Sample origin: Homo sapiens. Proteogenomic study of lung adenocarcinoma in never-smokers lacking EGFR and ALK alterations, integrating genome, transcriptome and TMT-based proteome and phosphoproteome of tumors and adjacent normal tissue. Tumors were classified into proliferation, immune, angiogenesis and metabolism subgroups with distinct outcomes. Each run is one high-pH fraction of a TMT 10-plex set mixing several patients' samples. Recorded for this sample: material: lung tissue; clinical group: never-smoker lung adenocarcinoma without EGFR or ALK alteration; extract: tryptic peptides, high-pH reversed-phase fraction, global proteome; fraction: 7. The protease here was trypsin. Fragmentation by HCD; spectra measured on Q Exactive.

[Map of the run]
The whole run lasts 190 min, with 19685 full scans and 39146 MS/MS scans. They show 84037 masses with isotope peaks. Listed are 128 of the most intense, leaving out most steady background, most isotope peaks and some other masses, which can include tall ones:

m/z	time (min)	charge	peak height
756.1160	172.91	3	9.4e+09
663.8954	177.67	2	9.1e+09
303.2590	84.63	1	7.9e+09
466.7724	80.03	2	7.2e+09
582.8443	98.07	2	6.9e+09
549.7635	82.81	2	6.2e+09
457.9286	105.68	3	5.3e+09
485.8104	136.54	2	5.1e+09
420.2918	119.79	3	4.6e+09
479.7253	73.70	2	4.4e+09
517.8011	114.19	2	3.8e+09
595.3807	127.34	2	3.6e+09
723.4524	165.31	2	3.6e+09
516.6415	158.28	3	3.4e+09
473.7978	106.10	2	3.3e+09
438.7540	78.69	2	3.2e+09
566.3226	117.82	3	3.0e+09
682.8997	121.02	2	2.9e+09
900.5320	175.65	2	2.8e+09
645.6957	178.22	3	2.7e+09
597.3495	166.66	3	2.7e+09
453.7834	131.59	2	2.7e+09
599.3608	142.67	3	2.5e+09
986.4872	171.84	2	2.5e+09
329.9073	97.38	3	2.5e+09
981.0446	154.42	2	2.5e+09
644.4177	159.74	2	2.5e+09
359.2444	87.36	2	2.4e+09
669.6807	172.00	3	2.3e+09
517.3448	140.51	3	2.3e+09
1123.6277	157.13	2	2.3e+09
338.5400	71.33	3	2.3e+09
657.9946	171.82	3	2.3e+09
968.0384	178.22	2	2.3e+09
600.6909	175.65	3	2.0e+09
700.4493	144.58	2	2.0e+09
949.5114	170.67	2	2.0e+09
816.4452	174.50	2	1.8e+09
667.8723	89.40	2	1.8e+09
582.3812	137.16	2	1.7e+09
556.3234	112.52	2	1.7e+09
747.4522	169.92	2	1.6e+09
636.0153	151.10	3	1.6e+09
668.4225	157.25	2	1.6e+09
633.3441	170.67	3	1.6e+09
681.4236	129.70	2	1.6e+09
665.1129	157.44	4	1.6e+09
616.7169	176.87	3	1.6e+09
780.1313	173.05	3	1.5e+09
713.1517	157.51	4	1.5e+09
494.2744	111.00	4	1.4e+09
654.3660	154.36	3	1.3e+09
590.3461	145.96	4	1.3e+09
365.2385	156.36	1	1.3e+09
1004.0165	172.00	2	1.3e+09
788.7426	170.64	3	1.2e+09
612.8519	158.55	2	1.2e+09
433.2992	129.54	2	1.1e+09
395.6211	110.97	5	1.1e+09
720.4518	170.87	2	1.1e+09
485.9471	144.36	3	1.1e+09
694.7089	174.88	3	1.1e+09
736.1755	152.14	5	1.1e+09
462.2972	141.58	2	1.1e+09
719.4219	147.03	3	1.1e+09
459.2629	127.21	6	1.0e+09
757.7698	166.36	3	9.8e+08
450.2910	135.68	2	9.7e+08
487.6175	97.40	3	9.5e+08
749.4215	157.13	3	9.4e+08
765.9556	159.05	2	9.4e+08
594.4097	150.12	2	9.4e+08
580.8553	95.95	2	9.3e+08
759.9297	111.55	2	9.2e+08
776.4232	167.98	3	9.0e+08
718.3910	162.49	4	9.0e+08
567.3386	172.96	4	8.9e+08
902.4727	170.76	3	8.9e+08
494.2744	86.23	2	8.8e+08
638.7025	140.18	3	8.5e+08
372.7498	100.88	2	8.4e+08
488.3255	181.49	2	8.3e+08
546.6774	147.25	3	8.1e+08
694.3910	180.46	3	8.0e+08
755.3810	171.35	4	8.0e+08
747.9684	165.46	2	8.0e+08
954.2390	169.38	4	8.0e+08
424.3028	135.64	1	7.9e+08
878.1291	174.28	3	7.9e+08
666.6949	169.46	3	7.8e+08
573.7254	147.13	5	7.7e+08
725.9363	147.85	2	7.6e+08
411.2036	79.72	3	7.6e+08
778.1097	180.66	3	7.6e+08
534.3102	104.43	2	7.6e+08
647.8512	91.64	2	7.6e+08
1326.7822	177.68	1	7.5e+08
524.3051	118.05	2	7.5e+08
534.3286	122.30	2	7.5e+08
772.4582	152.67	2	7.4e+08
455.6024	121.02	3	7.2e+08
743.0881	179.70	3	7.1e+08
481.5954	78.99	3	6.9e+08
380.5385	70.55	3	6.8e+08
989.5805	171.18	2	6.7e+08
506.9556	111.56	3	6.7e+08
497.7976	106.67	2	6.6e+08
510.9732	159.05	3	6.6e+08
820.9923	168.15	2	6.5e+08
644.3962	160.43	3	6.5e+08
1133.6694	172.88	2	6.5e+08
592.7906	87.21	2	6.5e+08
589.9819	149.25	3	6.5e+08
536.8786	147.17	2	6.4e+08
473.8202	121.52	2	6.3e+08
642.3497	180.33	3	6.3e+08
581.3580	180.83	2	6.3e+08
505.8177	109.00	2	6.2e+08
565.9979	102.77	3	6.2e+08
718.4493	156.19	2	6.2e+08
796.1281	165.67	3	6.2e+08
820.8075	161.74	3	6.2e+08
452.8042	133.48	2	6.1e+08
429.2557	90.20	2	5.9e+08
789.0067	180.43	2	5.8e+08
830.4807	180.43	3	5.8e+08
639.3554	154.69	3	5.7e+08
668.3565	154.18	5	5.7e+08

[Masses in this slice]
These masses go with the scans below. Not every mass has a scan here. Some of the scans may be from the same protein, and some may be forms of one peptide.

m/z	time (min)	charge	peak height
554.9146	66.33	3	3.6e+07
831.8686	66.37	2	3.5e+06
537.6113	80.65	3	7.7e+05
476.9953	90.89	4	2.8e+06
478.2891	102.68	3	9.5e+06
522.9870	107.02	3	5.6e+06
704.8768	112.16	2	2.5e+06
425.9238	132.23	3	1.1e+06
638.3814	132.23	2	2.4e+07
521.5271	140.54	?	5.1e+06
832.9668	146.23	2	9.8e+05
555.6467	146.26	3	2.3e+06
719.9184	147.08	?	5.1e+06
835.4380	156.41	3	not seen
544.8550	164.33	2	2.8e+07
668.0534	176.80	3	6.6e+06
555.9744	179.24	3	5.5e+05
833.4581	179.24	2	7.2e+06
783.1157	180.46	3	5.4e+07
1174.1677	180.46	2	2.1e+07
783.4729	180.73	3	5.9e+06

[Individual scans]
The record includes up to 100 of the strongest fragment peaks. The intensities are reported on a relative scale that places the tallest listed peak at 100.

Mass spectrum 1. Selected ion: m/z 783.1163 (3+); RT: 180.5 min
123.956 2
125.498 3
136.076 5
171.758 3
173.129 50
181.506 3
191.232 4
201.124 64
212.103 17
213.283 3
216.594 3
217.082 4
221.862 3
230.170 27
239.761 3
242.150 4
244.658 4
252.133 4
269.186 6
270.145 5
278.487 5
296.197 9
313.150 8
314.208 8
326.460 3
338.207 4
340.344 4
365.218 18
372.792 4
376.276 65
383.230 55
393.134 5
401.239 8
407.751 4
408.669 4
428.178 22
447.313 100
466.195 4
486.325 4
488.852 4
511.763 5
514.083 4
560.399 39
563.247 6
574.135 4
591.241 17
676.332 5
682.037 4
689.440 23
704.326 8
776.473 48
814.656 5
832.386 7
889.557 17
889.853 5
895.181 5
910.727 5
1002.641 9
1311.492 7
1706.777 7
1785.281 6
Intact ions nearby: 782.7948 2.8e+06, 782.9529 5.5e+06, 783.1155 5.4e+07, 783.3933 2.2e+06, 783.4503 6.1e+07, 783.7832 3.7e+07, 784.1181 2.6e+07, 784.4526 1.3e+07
Plausible peptides:
#1 SLLSIPNTDYIQLLSEIAK(+229.16) [99%]
Annotated peaks:
- 136.076: imm. Y
- 173.129: a2
- 201.124: b2
- 212.103: int PN
- 217.082: int TD
- 230.170: whole tag
- 242.150: int IQ
- 296.197: b3-H2O
- 313.150: int PNT
- 314.208: b3
- 376.276: y1
- 383.230: b4-H2O
- 401.239: b4
- 428.178: int PNTD
- 447.313: y2
- 560.399: y3
- 591.241: int PNTDY
- 689.440: y4
- 704.326: int PNTDYI
- 776.473: y5
- 889.557: y6
- 1002.641: y7

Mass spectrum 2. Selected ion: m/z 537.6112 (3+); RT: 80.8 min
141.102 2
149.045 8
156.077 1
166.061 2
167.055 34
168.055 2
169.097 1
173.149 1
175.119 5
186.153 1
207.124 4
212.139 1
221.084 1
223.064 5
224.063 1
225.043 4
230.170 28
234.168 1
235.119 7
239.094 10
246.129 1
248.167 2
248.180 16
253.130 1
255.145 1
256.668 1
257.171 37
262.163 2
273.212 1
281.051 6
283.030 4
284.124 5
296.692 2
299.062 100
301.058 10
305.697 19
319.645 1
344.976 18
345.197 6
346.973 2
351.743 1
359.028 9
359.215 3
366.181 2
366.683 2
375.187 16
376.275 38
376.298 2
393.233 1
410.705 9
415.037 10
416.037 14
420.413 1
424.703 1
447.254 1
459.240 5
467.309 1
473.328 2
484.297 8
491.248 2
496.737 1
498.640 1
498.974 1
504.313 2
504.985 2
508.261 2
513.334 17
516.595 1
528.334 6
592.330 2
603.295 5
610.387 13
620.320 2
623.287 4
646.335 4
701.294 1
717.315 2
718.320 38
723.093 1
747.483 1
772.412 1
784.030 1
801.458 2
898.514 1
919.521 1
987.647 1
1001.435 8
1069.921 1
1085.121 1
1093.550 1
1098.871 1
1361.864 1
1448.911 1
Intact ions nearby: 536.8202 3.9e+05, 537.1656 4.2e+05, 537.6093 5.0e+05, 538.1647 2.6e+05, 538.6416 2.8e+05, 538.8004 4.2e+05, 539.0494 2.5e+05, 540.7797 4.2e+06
Plausible peptides:
#1 (+229.16)-DNSGDPADPHK(+229.16) [99%]
Annotated peaks:
- 230.170: whole tag
- 257.171: y2++
- 284.124: int DPA
- 305.697: y3++
- 345.197: b1
- 376.275: y1
- 447.254: y6++
- 459.240: b2
- 513.334: y2
- 603.295: b4
- 610.387: y3
- 701.294: b5-NH3
- 718.320: b5
- 1001.435: b8

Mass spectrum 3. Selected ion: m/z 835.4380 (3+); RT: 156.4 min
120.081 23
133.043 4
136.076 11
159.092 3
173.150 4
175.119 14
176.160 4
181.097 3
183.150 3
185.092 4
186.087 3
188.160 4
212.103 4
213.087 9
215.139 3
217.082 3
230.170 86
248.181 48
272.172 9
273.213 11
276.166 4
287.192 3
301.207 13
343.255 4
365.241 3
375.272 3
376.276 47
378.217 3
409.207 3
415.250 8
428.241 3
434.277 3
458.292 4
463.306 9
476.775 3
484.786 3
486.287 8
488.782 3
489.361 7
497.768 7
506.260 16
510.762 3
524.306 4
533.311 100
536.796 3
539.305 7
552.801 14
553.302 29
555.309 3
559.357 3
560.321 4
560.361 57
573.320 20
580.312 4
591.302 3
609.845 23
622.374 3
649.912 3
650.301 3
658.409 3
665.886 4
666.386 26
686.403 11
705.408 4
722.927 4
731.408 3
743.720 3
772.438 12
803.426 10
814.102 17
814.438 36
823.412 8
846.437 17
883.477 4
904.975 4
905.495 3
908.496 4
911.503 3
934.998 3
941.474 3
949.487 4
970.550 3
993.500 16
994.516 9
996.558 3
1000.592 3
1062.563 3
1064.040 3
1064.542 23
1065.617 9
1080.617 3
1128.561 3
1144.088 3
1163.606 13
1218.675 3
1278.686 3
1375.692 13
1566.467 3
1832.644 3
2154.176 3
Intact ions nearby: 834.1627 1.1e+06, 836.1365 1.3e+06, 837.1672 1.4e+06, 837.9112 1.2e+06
Plausible peptides:
#1 (+229.16)-ANASIC(+57.02)FAVPDPLM(+15.99)PDPSK(+229.16) [99%]
Annotated peaks:
- 120.081: imm. F
- 133.043: imm. C(cam)
- 230.170: whole tag
- 272.172: y3-NH3++
- 273.213: a1
- 301.207: b1
- 376.276: y1
- 409.207: int VPDP
- 415.250: b2
- 458.292: a3
- 463.306: y2
- 486.287: b3
- 555.309: b4-H2O
- 560.361: y3
- 573.320: b4
- 658.409: a5
- 686.403: b5
- 772.438: y5
- 814.102: prec-CH4SO+++
- 814.438: prec-CH4SO+++ isotope
- 846.437: b6
- 993.500: b7
- 1064.542: b8
- 1065.617: y8-CH4SO
- 1163.606: b9
- 1375.692: b11

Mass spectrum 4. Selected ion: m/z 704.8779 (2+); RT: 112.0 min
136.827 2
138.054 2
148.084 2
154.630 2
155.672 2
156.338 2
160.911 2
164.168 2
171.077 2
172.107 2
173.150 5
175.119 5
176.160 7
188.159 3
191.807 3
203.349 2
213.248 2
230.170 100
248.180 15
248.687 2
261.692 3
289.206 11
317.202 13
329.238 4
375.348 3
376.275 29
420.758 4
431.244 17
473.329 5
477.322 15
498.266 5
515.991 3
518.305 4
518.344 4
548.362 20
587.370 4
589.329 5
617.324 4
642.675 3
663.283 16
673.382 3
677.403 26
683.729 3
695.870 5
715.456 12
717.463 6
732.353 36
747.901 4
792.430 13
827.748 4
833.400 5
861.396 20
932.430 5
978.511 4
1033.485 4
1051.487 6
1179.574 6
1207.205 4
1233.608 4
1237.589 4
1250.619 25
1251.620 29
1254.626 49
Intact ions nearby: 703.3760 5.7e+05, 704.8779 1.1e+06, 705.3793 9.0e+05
Plausible peptides:
#1 (+229.16)-SNWDEATK(+229.16) [99%]
Annotated peaks:
- 230.170: whole tag
- 289.206: a1
- 317.202: b1
- 376.275: y1
- 431.244: b2
- 477.322: y2
- 548.362: y3
- 589.329: a3
- 617.324: b3
- 677.403: y4
- 695.870: prec-H2O++
- 732.353: b4
- 792.430: y5
- 833.400: a5
- 861.396: b5
- 932.430: b6
- 978.511: y6
- 1033.485: b7

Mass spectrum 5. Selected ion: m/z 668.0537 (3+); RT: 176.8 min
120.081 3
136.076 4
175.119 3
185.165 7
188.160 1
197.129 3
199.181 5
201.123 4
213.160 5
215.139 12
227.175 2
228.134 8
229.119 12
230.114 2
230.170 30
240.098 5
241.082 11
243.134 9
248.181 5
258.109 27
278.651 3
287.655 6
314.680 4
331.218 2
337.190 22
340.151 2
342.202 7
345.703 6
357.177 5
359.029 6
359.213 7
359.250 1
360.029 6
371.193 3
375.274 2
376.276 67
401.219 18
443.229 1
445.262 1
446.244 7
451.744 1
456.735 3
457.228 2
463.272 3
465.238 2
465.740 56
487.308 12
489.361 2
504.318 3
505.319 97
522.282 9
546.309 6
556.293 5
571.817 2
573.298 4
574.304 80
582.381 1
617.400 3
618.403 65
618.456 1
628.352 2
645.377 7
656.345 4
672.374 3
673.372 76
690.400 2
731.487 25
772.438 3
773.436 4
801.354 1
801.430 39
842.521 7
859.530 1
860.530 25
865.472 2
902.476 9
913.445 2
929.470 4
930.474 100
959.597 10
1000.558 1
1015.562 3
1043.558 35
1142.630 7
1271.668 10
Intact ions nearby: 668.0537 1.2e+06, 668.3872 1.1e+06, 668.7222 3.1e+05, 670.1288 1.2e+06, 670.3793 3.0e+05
Plausible peptides:
#1 (+229.16)-ESQVQELVELIEK(+229.16) [99%]
Annotated peaks:
- 185.165: int LV-CO
- 199.181: int LI-CO
- 201.123: int VE-CO
- 213.160: int LV
- 215.139: int EL-CO
- 227.175: int LI
- 228.134: int QV
- 229.119: int VE
- 230.114: int QE-CO
- 230.170: whole tag
- 240.098: int QE-H2O
- 243.134: int EL
- 258.109: int QE
- 331.218: a1
- 342.202: int ELV
- 357.177: int VQE
- 359.213: b1
- 359.250: y1-NH3
- 371.193: int QEL
- 376.276: y1
- 446.244: b2
- 487.308: y2-H2O
- 505.319: y2
- 546.309: a3
- 556.293: b3-H2O
- 574.304: b3
- 618.403: y3
- 645.377: a4
- 656.345: b4-NH3
- 673.372: b4
- 731.487: y4
- 773.436: a5
- 801.430: b5
- 842.521: y5-H2O
- 860.530: y5
- 902.476: a6
- 913.445: b6-NH3
- 930.474: b6
- 959.597: y6
- 1015.562: a7
- 1043.558: b7
- 1142.630: b8
- 1271.668: b9

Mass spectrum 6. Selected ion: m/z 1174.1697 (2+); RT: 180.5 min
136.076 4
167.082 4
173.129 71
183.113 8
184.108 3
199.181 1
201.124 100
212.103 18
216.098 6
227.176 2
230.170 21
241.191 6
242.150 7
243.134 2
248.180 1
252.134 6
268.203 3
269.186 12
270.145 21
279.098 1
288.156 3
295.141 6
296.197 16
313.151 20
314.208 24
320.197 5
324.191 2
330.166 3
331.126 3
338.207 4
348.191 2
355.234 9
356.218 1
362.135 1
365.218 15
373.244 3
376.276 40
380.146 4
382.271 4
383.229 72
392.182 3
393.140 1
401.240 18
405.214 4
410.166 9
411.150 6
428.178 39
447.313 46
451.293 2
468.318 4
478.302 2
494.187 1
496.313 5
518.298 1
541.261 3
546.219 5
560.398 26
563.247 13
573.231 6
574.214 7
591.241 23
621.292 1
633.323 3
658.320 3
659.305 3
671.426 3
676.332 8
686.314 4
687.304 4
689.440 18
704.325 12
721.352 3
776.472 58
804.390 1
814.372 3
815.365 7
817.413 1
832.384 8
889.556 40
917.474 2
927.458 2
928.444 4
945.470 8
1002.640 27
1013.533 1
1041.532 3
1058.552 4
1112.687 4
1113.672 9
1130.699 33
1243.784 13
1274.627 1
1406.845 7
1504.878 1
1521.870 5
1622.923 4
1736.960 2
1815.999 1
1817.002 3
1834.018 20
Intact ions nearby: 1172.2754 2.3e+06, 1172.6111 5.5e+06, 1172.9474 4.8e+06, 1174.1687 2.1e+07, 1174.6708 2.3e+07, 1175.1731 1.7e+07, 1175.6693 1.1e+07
Same neutral mass as scan 1, in a different charge state and at about the same time. Shared peaks include scan 1's b4, y1, y2, y3, y4, y5, y6 and y7.
Plausible peptides:
#1 SLLSIPNTDYIQLLSEIAK(+229.16) [99%]
Annotated peaks:
- 136.076: imm. Y
- 173.129: a2
- 183.113: b2-H2O
- 184.108: int PN-CO
- 199.181: int LL-CO
- 201.124: b2
- 212.103: int PN
- 216.098: int NT
- 227.176: int LL
- 230.170: whole tag
- 242.150: int IQ
- 243.134: int EI
- 279.098: int DY
- 295.141: int PNT-H2O
- 296.197: b3-H2O
- 313.151: int PNT
- 314.208: b3
- 330.166: int LSE
- 331.126: int NTD
- 355.234: int IQL
- 362.135: int TDY-H2O
- 373.244: a4
- 376.276: y1
- 380.146: int TDY
- 383.229: b4-H2O
- 392.182: int DYI
- 401.240: b4
- 405.214: int YIQ
- 428.178: int PNTD
- 447.313: y2
- 468.318: int IQLL
- 494.187: int NTDY
- 496.313: b5-H2O
- 518.298: int YIQL
- 560.398: y3
- 591.241: int PNTDY
- 671.426: y4-H2O
- 689.440: y4
- 704.325: int PNTDYI
- 776.472: y5
- 889.556: y6
- 1002.640: y7
- 1112.687: y8-H2O
- 1113.672: y8-NH3
- 1130.699: y8
- 1243.784: y9
- 1406.845: y10
- 1521.870: y11
- 1622.923: y12
- 1736.960: y13
- 1815.999: y14-H2O
- 1817.002: y14-NH3
- 1834.018: y14

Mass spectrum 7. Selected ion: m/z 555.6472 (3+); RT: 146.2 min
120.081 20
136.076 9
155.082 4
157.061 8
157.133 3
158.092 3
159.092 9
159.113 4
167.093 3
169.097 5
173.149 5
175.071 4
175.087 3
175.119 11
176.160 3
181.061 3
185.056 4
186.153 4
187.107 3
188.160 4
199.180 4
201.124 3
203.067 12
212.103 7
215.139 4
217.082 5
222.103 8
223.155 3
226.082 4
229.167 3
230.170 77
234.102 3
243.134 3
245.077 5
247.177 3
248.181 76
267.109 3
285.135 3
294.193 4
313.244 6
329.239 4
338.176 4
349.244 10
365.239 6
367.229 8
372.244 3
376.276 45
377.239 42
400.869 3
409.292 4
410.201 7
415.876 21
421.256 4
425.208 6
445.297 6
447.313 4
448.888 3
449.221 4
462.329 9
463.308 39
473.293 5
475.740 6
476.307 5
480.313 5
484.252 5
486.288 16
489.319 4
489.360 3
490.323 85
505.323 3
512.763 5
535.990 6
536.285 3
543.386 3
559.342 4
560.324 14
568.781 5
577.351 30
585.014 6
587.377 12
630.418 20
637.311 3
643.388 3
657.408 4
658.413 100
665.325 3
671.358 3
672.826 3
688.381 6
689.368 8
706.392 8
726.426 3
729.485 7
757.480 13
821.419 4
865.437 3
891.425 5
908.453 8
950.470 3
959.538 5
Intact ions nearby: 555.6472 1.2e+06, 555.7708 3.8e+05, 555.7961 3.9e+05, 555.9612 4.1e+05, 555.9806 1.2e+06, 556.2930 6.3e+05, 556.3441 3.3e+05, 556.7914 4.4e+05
Plausible peptides:
#1 (+229.16)-FLPAVSDENSK(+229.16) [99%]
Annotated peaks:
- 120.081: imm. F
- 159.113: int VS-CO
- 169.097: int PA
- 175.071: int SD-CO
- 185.056: int SD-H2O
- 187.107: int VS
- 203.067: int SD
- 217.082: int DE-CO
- 223.155: y2-H2O++
- 230.170: whole tag
- 245.077: int DE
- 349.244: a1
- 376.276: y1
- 377.239: b1
- 445.297: y2-H2O
- 462.329: a2
- 463.308: y2
- 490.323: b2
- 559.342: y3-H2O
- 560.324: y3-NH3
- 577.351: y3
- 587.377: b3
- 630.418: a4
- 658.413: b4
- 688.381: y4-H2O
- 689.368: y4-NH3
- 706.392: y4
- 729.485: a5
- 757.480: b5
- 821.419: y5
- 891.425: y6-NH3
- 908.453: y6
- 959.538: b7

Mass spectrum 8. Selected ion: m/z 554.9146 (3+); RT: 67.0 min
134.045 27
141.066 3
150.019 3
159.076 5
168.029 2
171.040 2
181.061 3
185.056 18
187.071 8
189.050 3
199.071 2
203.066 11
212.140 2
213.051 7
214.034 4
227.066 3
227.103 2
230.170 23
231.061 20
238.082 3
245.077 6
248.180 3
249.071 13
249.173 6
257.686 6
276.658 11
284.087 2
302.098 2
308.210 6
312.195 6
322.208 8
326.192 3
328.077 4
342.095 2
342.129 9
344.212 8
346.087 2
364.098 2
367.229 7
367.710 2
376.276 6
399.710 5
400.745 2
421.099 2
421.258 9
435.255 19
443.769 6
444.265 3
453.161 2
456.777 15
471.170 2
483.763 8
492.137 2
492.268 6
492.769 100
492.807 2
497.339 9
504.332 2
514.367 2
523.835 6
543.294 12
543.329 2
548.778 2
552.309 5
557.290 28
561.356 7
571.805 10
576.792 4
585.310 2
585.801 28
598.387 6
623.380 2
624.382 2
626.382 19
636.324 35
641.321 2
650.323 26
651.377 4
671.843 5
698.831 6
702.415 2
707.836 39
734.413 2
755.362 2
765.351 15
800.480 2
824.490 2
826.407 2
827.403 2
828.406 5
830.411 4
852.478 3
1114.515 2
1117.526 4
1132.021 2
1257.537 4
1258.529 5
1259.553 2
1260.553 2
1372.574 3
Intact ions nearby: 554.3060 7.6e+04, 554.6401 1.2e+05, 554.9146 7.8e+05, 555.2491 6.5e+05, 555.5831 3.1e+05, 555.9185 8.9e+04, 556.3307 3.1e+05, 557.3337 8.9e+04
Plausible peptides:
#1 (+229.16)-KREPEDEGEDDD [95%]
Annotated peaks:
- 134.045: y1
- 159.076: int EG-CO
- 187.071: int EG
- 227.066: int ED-H2O
- 227.103: int EP
- 230.170: whole tag
- 231.061: y2-H2O
- 245.077: int ED
- 249.071: y2
- 249.173: b2-NH3++
- 257.686: b2++
- 284.087: int DEG-H2O
- 302.098: int DEG
- 322.208: b3++
- 342.129: int PED
- 346.087: y3-H2O
- 364.098: y3
- 435.255: b5++
- 471.170: int EPED
- 483.763: b6-H2O++
- 492.769: b6++
- 497.339: b2-NH3
- 514.367: b2
- 548.778: b7-NH3++
- 557.290: b7++
- 576.792: b8-H2O++
- 585.801: b8++
- 626.382: b3-NH3
- 641.321: b9-H2O++
- 650.323: b9++
- 698.831: b10-H2O++
- 707.836: b10++
- 765.351: b11++
- 852.478: b5-NH3

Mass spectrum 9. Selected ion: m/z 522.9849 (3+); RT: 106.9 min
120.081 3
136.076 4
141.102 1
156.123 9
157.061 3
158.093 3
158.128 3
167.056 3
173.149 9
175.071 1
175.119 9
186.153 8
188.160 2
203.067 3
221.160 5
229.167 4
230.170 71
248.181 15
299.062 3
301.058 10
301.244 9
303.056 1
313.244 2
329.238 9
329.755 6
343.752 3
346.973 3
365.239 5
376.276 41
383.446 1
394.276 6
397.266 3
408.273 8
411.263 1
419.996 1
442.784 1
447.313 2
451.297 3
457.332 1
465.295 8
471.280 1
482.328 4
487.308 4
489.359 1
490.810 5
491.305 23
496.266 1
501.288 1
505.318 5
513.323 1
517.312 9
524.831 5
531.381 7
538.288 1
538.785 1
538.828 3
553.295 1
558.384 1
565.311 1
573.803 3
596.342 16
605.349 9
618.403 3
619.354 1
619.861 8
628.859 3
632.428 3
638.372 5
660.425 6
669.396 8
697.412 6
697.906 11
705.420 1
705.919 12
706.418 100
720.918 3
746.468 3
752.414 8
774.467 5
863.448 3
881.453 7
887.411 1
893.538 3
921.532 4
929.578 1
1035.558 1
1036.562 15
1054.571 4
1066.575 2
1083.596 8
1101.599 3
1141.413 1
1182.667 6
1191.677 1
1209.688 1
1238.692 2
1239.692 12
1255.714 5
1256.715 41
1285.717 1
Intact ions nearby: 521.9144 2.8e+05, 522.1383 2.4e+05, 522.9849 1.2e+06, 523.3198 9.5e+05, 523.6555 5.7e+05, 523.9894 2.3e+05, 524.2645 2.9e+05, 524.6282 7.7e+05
Plausible peptides:
#1 (+229.16)-VK(+229.16)ENFDK(+229.16) [99%]
Annotated peaks:
- 120.081: imm. F
- 230.170: whole tag
- 301.244: a1
- 329.238: b1
- 343.752: b2++
- 376.276: y1
- 408.273: b3++
- 465.295: b4++
- 491.305: y2
- 517.312: prec-NH3+++
- 538.828: b5++
- 596.342: b6++
- 619.861: y6++
- 638.372: y3
- 752.414: y4
- 863.448: y5-H2O
- 881.453: y5
- 929.578: b4
- 1191.677: b6

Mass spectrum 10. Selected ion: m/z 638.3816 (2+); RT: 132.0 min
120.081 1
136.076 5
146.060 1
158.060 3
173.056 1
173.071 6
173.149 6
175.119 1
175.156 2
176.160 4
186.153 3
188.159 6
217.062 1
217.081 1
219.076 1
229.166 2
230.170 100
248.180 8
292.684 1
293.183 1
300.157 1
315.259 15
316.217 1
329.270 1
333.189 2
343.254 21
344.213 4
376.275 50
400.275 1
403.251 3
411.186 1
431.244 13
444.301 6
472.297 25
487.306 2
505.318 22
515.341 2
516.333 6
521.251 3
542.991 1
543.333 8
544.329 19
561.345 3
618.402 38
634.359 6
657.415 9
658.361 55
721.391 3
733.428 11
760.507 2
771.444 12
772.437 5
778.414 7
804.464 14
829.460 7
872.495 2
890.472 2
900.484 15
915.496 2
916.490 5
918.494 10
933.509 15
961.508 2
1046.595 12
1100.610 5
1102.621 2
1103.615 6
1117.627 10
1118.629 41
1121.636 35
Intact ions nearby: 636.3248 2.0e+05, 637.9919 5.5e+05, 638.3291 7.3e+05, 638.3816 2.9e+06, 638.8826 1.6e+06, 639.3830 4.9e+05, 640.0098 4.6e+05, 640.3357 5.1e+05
Plausible peptides:
#1 (+229.16)-LEADLEK(+229.16) [90%]
#2 (+229.16)-IEADIEK(+229.16) [5%]
Annotated peaks (top candidate):
- 230.170: whole tag
- 300.157: int ADL
- 315.259: a1
- 343.254: b1
- 376.275: y1
- 444.301: a2
- 472.297: b2
- 487.306: y2-H2O
- 505.318: y2
- 515.341: a3
- 543.333: b3
- 618.402: y3
- 658.361: b4
- 733.428: y4
- 771.444: b5
- 804.464: y5
- 872.495: a6
- 900.484: b6
- 915.496: y6-H2O
- 916.490: y6-NH3
- 933.509: y6

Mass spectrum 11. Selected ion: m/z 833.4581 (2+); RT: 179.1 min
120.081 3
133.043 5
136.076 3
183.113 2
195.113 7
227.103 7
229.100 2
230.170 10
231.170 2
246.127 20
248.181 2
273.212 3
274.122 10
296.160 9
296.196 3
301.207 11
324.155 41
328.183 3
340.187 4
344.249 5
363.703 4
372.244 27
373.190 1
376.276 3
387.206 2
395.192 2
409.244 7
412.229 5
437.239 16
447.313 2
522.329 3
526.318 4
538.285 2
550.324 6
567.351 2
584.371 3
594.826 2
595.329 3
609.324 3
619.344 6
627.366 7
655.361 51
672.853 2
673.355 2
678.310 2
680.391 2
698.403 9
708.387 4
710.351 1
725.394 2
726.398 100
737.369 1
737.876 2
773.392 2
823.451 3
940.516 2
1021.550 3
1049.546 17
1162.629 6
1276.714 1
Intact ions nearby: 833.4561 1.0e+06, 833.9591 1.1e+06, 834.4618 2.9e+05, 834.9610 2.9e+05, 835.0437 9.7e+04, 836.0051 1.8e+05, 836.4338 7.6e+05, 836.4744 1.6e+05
Plausible peptides:
#1 (+229.16)-AAPGEAPPELLC(+57.02)LV [99%]
Annotated peaks:
- 133.043: imm. C(cam)
- 195.113: int PP
- 227.103: int PE
- 230.170: whole tag
- 231.170: y2
- 246.127: int LC(+57.02)-CO
- 273.212: a1
- 274.122: int LC(+57.02)
- 301.207: b1
- 324.155: int PPE
- 340.187: int PEL
- 344.249: a2
- 372.244: b2
- 373.190: y3-H2O
- 387.206: int LLC(+57.02)
- 395.192: int EAPP
- 437.239: int PPEL
- 526.318: b4
- 550.324: int PPELL
- 627.366: a5
- 655.361: b5
- 698.403: a6
- 708.387: b6-H2O
- 710.351: int PPELLC(+57.02)
- 726.398: b6
- 823.451: b7
- 940.516: y8
- 1021.550: a9
- 1049.546: b9
- 1162.629: b10

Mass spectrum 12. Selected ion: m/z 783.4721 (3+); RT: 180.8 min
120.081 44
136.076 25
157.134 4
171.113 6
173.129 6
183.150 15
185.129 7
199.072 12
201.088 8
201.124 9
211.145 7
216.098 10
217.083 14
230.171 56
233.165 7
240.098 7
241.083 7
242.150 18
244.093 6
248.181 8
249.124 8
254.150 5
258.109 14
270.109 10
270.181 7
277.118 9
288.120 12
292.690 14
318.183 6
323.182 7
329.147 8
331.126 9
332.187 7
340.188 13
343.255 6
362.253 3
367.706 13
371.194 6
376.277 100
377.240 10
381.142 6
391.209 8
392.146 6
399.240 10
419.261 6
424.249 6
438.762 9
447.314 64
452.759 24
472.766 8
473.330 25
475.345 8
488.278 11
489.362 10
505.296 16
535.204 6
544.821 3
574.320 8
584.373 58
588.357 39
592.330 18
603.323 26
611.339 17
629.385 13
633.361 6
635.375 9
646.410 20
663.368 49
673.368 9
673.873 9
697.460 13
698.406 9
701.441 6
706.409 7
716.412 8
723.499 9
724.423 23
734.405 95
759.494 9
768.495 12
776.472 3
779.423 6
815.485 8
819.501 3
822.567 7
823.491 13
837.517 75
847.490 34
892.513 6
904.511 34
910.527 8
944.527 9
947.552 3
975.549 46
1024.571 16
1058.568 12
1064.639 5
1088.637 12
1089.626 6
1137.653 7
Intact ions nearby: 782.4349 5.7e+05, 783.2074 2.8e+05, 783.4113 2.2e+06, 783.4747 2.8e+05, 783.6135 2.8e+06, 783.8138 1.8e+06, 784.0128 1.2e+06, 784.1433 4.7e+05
Plausible peptides:
#1 (+229.16)-FAYLVSNIPIELLGNVK(+229.16) [99%]
Annotated peaks:
- 120.081: imm. F
- 136.076: imm. Y
- 230.171: whole tag
- 340.188: int PIE
- 376.277: y1
- 377.240: b1
- 475.345: y2
- 611.339: b3
- 629.385: y4-NH3
- 646.410: y4
- 706.409: b4-H2O
- 724.423: b4
- 759.494: y5
- 823.491: b5
- 892.513: b6-H2O
- 910.527: b6
- 1024.571: b7
- 1137.653: b8

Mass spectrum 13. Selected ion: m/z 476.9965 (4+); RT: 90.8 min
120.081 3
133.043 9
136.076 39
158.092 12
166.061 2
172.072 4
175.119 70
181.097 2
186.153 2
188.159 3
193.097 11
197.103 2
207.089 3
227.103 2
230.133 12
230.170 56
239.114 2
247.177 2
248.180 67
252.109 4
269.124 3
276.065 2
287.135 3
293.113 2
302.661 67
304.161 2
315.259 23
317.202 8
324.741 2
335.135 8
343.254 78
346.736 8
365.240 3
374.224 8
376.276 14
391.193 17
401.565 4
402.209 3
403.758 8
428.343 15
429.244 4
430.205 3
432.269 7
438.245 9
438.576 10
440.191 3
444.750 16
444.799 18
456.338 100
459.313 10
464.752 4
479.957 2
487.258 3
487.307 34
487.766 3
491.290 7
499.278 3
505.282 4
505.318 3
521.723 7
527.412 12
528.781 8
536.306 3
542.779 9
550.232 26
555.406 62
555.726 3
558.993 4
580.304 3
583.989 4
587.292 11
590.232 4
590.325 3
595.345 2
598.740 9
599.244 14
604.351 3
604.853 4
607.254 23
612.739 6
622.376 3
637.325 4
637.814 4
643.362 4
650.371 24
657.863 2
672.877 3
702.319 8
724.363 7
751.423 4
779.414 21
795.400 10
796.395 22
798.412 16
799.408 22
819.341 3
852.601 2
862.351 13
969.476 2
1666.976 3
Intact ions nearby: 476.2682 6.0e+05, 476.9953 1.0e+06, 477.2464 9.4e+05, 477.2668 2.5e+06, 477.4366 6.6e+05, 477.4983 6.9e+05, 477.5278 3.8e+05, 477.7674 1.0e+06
Plausible peptides:
#1 (+229.16)-LIVHNGYC(+57.02)DGRSER [99%]
Annotated peaks:
- 133.043: imm. C(cam)
- 136.076: imm. Y
- 158.092: y1-NH3
- 172.072: int NG
- 175.119: y1
- 230.170: whole tag
- 252.109: int HN
- 276.065: int C(+57.02)D
- 287.135: y2-NH3
- 302.661: y5++
- 304.161: y2
- 315.259: a1
- 335.135: int NGY
- 343.254: b1
- 346.736: b4++
- 391.193: y3
- 403.758: b5++
- 428.343: a2
- 430.205: int GRSE
- 432.269: b6++
- 440.191: y7++
- 456.338: b2
- 505.282: b7-NH3++
- 521.723: y8++
- 527.412: a3
- 550.232: y9++
- 555.406: b3
- 587.292: y5-NH3
- 598.740: y10-NH3++
- 607.254: y10++
- 702.319: y6-NH3
- 862.351: y7-NH3

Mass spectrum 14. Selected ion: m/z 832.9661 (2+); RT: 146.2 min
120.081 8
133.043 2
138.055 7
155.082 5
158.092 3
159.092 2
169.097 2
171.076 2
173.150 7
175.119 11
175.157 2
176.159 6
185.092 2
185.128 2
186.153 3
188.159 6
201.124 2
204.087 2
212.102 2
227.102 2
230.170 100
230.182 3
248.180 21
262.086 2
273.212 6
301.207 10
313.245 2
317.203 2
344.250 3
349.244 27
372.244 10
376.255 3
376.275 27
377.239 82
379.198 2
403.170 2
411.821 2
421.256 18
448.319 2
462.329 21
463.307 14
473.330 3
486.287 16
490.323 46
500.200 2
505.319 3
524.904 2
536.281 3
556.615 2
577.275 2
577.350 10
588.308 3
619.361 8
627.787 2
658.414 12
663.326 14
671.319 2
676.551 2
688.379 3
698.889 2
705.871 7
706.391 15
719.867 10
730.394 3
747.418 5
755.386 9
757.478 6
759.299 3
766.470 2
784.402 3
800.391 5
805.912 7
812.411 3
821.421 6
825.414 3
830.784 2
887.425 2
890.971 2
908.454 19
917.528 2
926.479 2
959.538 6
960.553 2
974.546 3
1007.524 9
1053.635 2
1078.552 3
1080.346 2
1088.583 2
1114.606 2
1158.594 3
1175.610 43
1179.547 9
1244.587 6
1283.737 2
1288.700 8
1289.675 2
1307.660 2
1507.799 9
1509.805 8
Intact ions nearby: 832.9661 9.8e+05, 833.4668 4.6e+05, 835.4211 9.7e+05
Same neutral mass as scan 7, in a different charge state and at about the same time. The peaks in common include that scan's b5, b7, y1, y2, y3, y4, y5 and y6.
Plausible peptides:
#1 (+229.16)-FLPAVSDENSK(+229.16) [99%]
Annotated peaks:
- 120.081: imm. F
- 169.097: int PA
- 230.170: whole tag
- 349.244: a1
- 376.275: y1
- 377.239: b1
- 462.329: a2
- 463.307: y2
- 490.323: b2
- 577.350: y3
- 588.308: y9++
- 658.414: b4
- 688.379: y4-H2O
- 706.391: y4
- 757.478: b5
- 821.421: y5
- 908.454: y6
- 959.538: b7
- 1007.524: y7
- 1078.552: y8
- 1088.583: b8
- 1158.594: y9-NH3
- 1175.610: y9
- 1288.700: y10
Probable co-eluting peptide: (+229.16)-AANPGC(+57.02)SLEDFVR/2 at m/z 832.92, with y1 175.119, b2 372.244, y3 421.256, b3 486.287, y4 536.281, b6 800.391, b7 887.425, y10 1179.547

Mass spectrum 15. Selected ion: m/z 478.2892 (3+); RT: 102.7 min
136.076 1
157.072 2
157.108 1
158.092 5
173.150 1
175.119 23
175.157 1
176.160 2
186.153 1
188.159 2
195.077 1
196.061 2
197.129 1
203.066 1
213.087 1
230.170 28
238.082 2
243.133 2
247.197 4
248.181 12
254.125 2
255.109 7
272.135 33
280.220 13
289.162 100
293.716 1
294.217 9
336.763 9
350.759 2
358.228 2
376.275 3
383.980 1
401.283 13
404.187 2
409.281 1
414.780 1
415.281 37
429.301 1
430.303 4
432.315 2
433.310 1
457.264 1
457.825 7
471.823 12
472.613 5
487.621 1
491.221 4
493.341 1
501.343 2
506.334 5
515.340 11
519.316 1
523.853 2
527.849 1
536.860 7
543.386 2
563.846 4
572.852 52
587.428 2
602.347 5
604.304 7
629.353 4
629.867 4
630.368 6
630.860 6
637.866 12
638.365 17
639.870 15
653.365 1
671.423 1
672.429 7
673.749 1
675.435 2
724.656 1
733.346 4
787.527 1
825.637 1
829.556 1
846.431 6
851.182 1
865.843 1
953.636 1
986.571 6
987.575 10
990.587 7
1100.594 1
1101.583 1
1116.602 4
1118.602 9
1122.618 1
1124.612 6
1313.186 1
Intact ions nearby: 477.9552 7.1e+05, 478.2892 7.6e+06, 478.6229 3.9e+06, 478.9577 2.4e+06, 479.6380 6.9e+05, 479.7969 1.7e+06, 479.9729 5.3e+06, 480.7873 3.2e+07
Plausible peptides:
#1 (+229.16)-K(+229.16)LELSDNR [99%]
Annotated peaks:
- 157.108: y1-H2O
- 158.092: y1-NH3
- 175.119: y1
- 203.066: int SD
- 230.170: whole tag
- 243.133: int LE
- 272.135: y2-NH3
- 289.162: y2
- 294.217: b1++
- 350.759: b2++
- 404.187: y3
- 415.281: b3++
- 471.823: b4++
- 472.613: prec-NH3+++
- 491.221: y4
- 506.334: b5-H2O++
- 515.340: b5++
- 563.846: b6-H2O++
- 572.852: b6++
- 587.428: b1
- 604.304: y5
- 733.346: y6
- 829.556: b3
- 846.431: y7

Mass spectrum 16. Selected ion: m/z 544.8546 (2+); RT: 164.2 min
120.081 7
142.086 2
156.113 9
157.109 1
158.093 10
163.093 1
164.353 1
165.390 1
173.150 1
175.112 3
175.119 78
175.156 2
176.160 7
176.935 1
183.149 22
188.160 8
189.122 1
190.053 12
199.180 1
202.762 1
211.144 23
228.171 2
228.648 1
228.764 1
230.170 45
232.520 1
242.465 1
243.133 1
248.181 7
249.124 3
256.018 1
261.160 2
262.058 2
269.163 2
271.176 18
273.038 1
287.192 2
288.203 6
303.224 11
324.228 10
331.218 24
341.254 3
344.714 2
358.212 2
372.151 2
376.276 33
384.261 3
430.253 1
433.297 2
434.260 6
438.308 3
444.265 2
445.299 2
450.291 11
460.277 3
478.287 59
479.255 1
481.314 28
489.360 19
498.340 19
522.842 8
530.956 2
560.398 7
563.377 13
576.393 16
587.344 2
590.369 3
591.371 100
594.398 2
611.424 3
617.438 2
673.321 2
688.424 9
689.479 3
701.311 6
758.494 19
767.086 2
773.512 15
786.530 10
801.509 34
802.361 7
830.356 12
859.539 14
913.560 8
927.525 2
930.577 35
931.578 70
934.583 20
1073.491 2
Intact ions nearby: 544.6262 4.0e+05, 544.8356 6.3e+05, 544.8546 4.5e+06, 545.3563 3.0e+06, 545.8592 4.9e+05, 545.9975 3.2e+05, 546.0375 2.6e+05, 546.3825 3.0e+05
Plausible peptides:
#1 (+229.16)-TFLPLLR [99%]
Annotated peaks:
- 120.081: imm. F
- 157.109: y1-H2O
- 158.093: y1-NH3
- 175.119: y1
- 183.149: int LP-CO
- 211.144: int LP
- 230.170: whole tag
- 261.160: int FL
- 271.176: y2-NH3
- 288.203: y2
- 303.224: a1
- 324.228: int LPL
- 331.218: b1
- 358.212: int FLP
- 384.261: y3-NH3
- 450.291: a2
- 460.277: b2-H2O
- 478.287: b2
- 481.314: y4-NH3
- 498.340: y4
- 563.377: a3
- 591.371: b3
- 594.398: y5-NH3
- 611.424: y5
- 688.424: b4
- 758.494: y6
- 773.512: a5
- 801.509: b5

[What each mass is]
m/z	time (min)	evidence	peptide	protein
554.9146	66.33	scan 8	(+229.16)-KREPEDEGEDDD	ANP32A
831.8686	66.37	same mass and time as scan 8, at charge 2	(+229.16)-KREPEDEGEDDD	ANP32A
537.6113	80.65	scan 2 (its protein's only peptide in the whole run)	(+229.16)-DNSGDPADPHK(+229.16)	IRF7 (rests on one peptide)
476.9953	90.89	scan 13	(+229.16)-LIVHNGYC(+57.02)DGRSER	RBP4
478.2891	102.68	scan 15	(+229.16)-K(+229.16)LELSDNR	ANP32A
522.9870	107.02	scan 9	(+229.16)-VK(+229.16)ENFDK(+229.16)	RBP4 (or a close relative)
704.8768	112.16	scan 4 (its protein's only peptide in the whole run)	(+229.16)-SNWDEATK(+229.16)	RSL1D1 (rests on one peptide)
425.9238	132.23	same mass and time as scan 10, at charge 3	(+229.16)-LEADLEK(+229.16)	QARS1 (or a close relative)
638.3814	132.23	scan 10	(+229.16)-LEADLEK(+229.16)	QARS1 (or a close relative)
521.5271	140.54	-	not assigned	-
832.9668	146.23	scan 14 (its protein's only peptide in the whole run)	(+229.16)-FLPAVSDENSK(+229.16)	NOP2 (rests on one peptide)
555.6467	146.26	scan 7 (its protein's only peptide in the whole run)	(+229.16)-FLPAVSDENSK(+229.16)	NOP2 (rests on one peptide)
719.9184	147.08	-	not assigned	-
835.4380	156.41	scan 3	(+229.16)-ANASIC(+57.02)FAVPDPLM(+15.99)PDPSK(+229.16)	PRKRA
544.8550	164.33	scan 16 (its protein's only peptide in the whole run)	(+229.16)-TFLPLLR	HSD17B2 (rests on one peptide)
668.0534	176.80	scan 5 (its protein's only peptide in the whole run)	(+229.16)-ESQVQELVELIEK(+229.16)	GIMAP7 (rests on one peptide)
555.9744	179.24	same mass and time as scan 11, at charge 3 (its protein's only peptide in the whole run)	(+229.16)-AAPGEAPPELLC(+57.02)LV	TAPBP (rests on one peptide)
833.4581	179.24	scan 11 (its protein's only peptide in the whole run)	(+229.16)-AAPGEAPPELLC(+57.02)LV	TAPBP (rests on one peptide)
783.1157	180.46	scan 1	SLLSIPNTDYIQLLSEIAK(+229.16)	PRKRA
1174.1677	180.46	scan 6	SLLSIPNTDYIQLLSEIAK(+229.16)	PRKRA
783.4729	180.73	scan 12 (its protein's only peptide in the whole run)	(+229.16)-FAYLVSNIPIELLGNVK(+229.16)	CYP7B1 (rests on one peptide)

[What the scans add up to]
- Scans 1, 3 and 6: 2 peptides of Interferon-inducible double-stranded RNA-dependent protein kinase activator A (PRKRA, O75569). These scans cover residues 101-119 and 232-250 of its 313 residues.
- Scans 8 and 15: 2 peptides of Acidic leucine-rich nuclear phosphoprotein 32 family member A (ANP32A, P39687). These scans cover residues 68-75 and 238-249 of its 249 residues.
- Scans 9 and 13: 2 peptides of Retinol-binding protein 4 (RBP4, P02753). These scans cover residues 29-35 and 185-198 of its 201 residues. 1 of the peptides could also come from a close relative.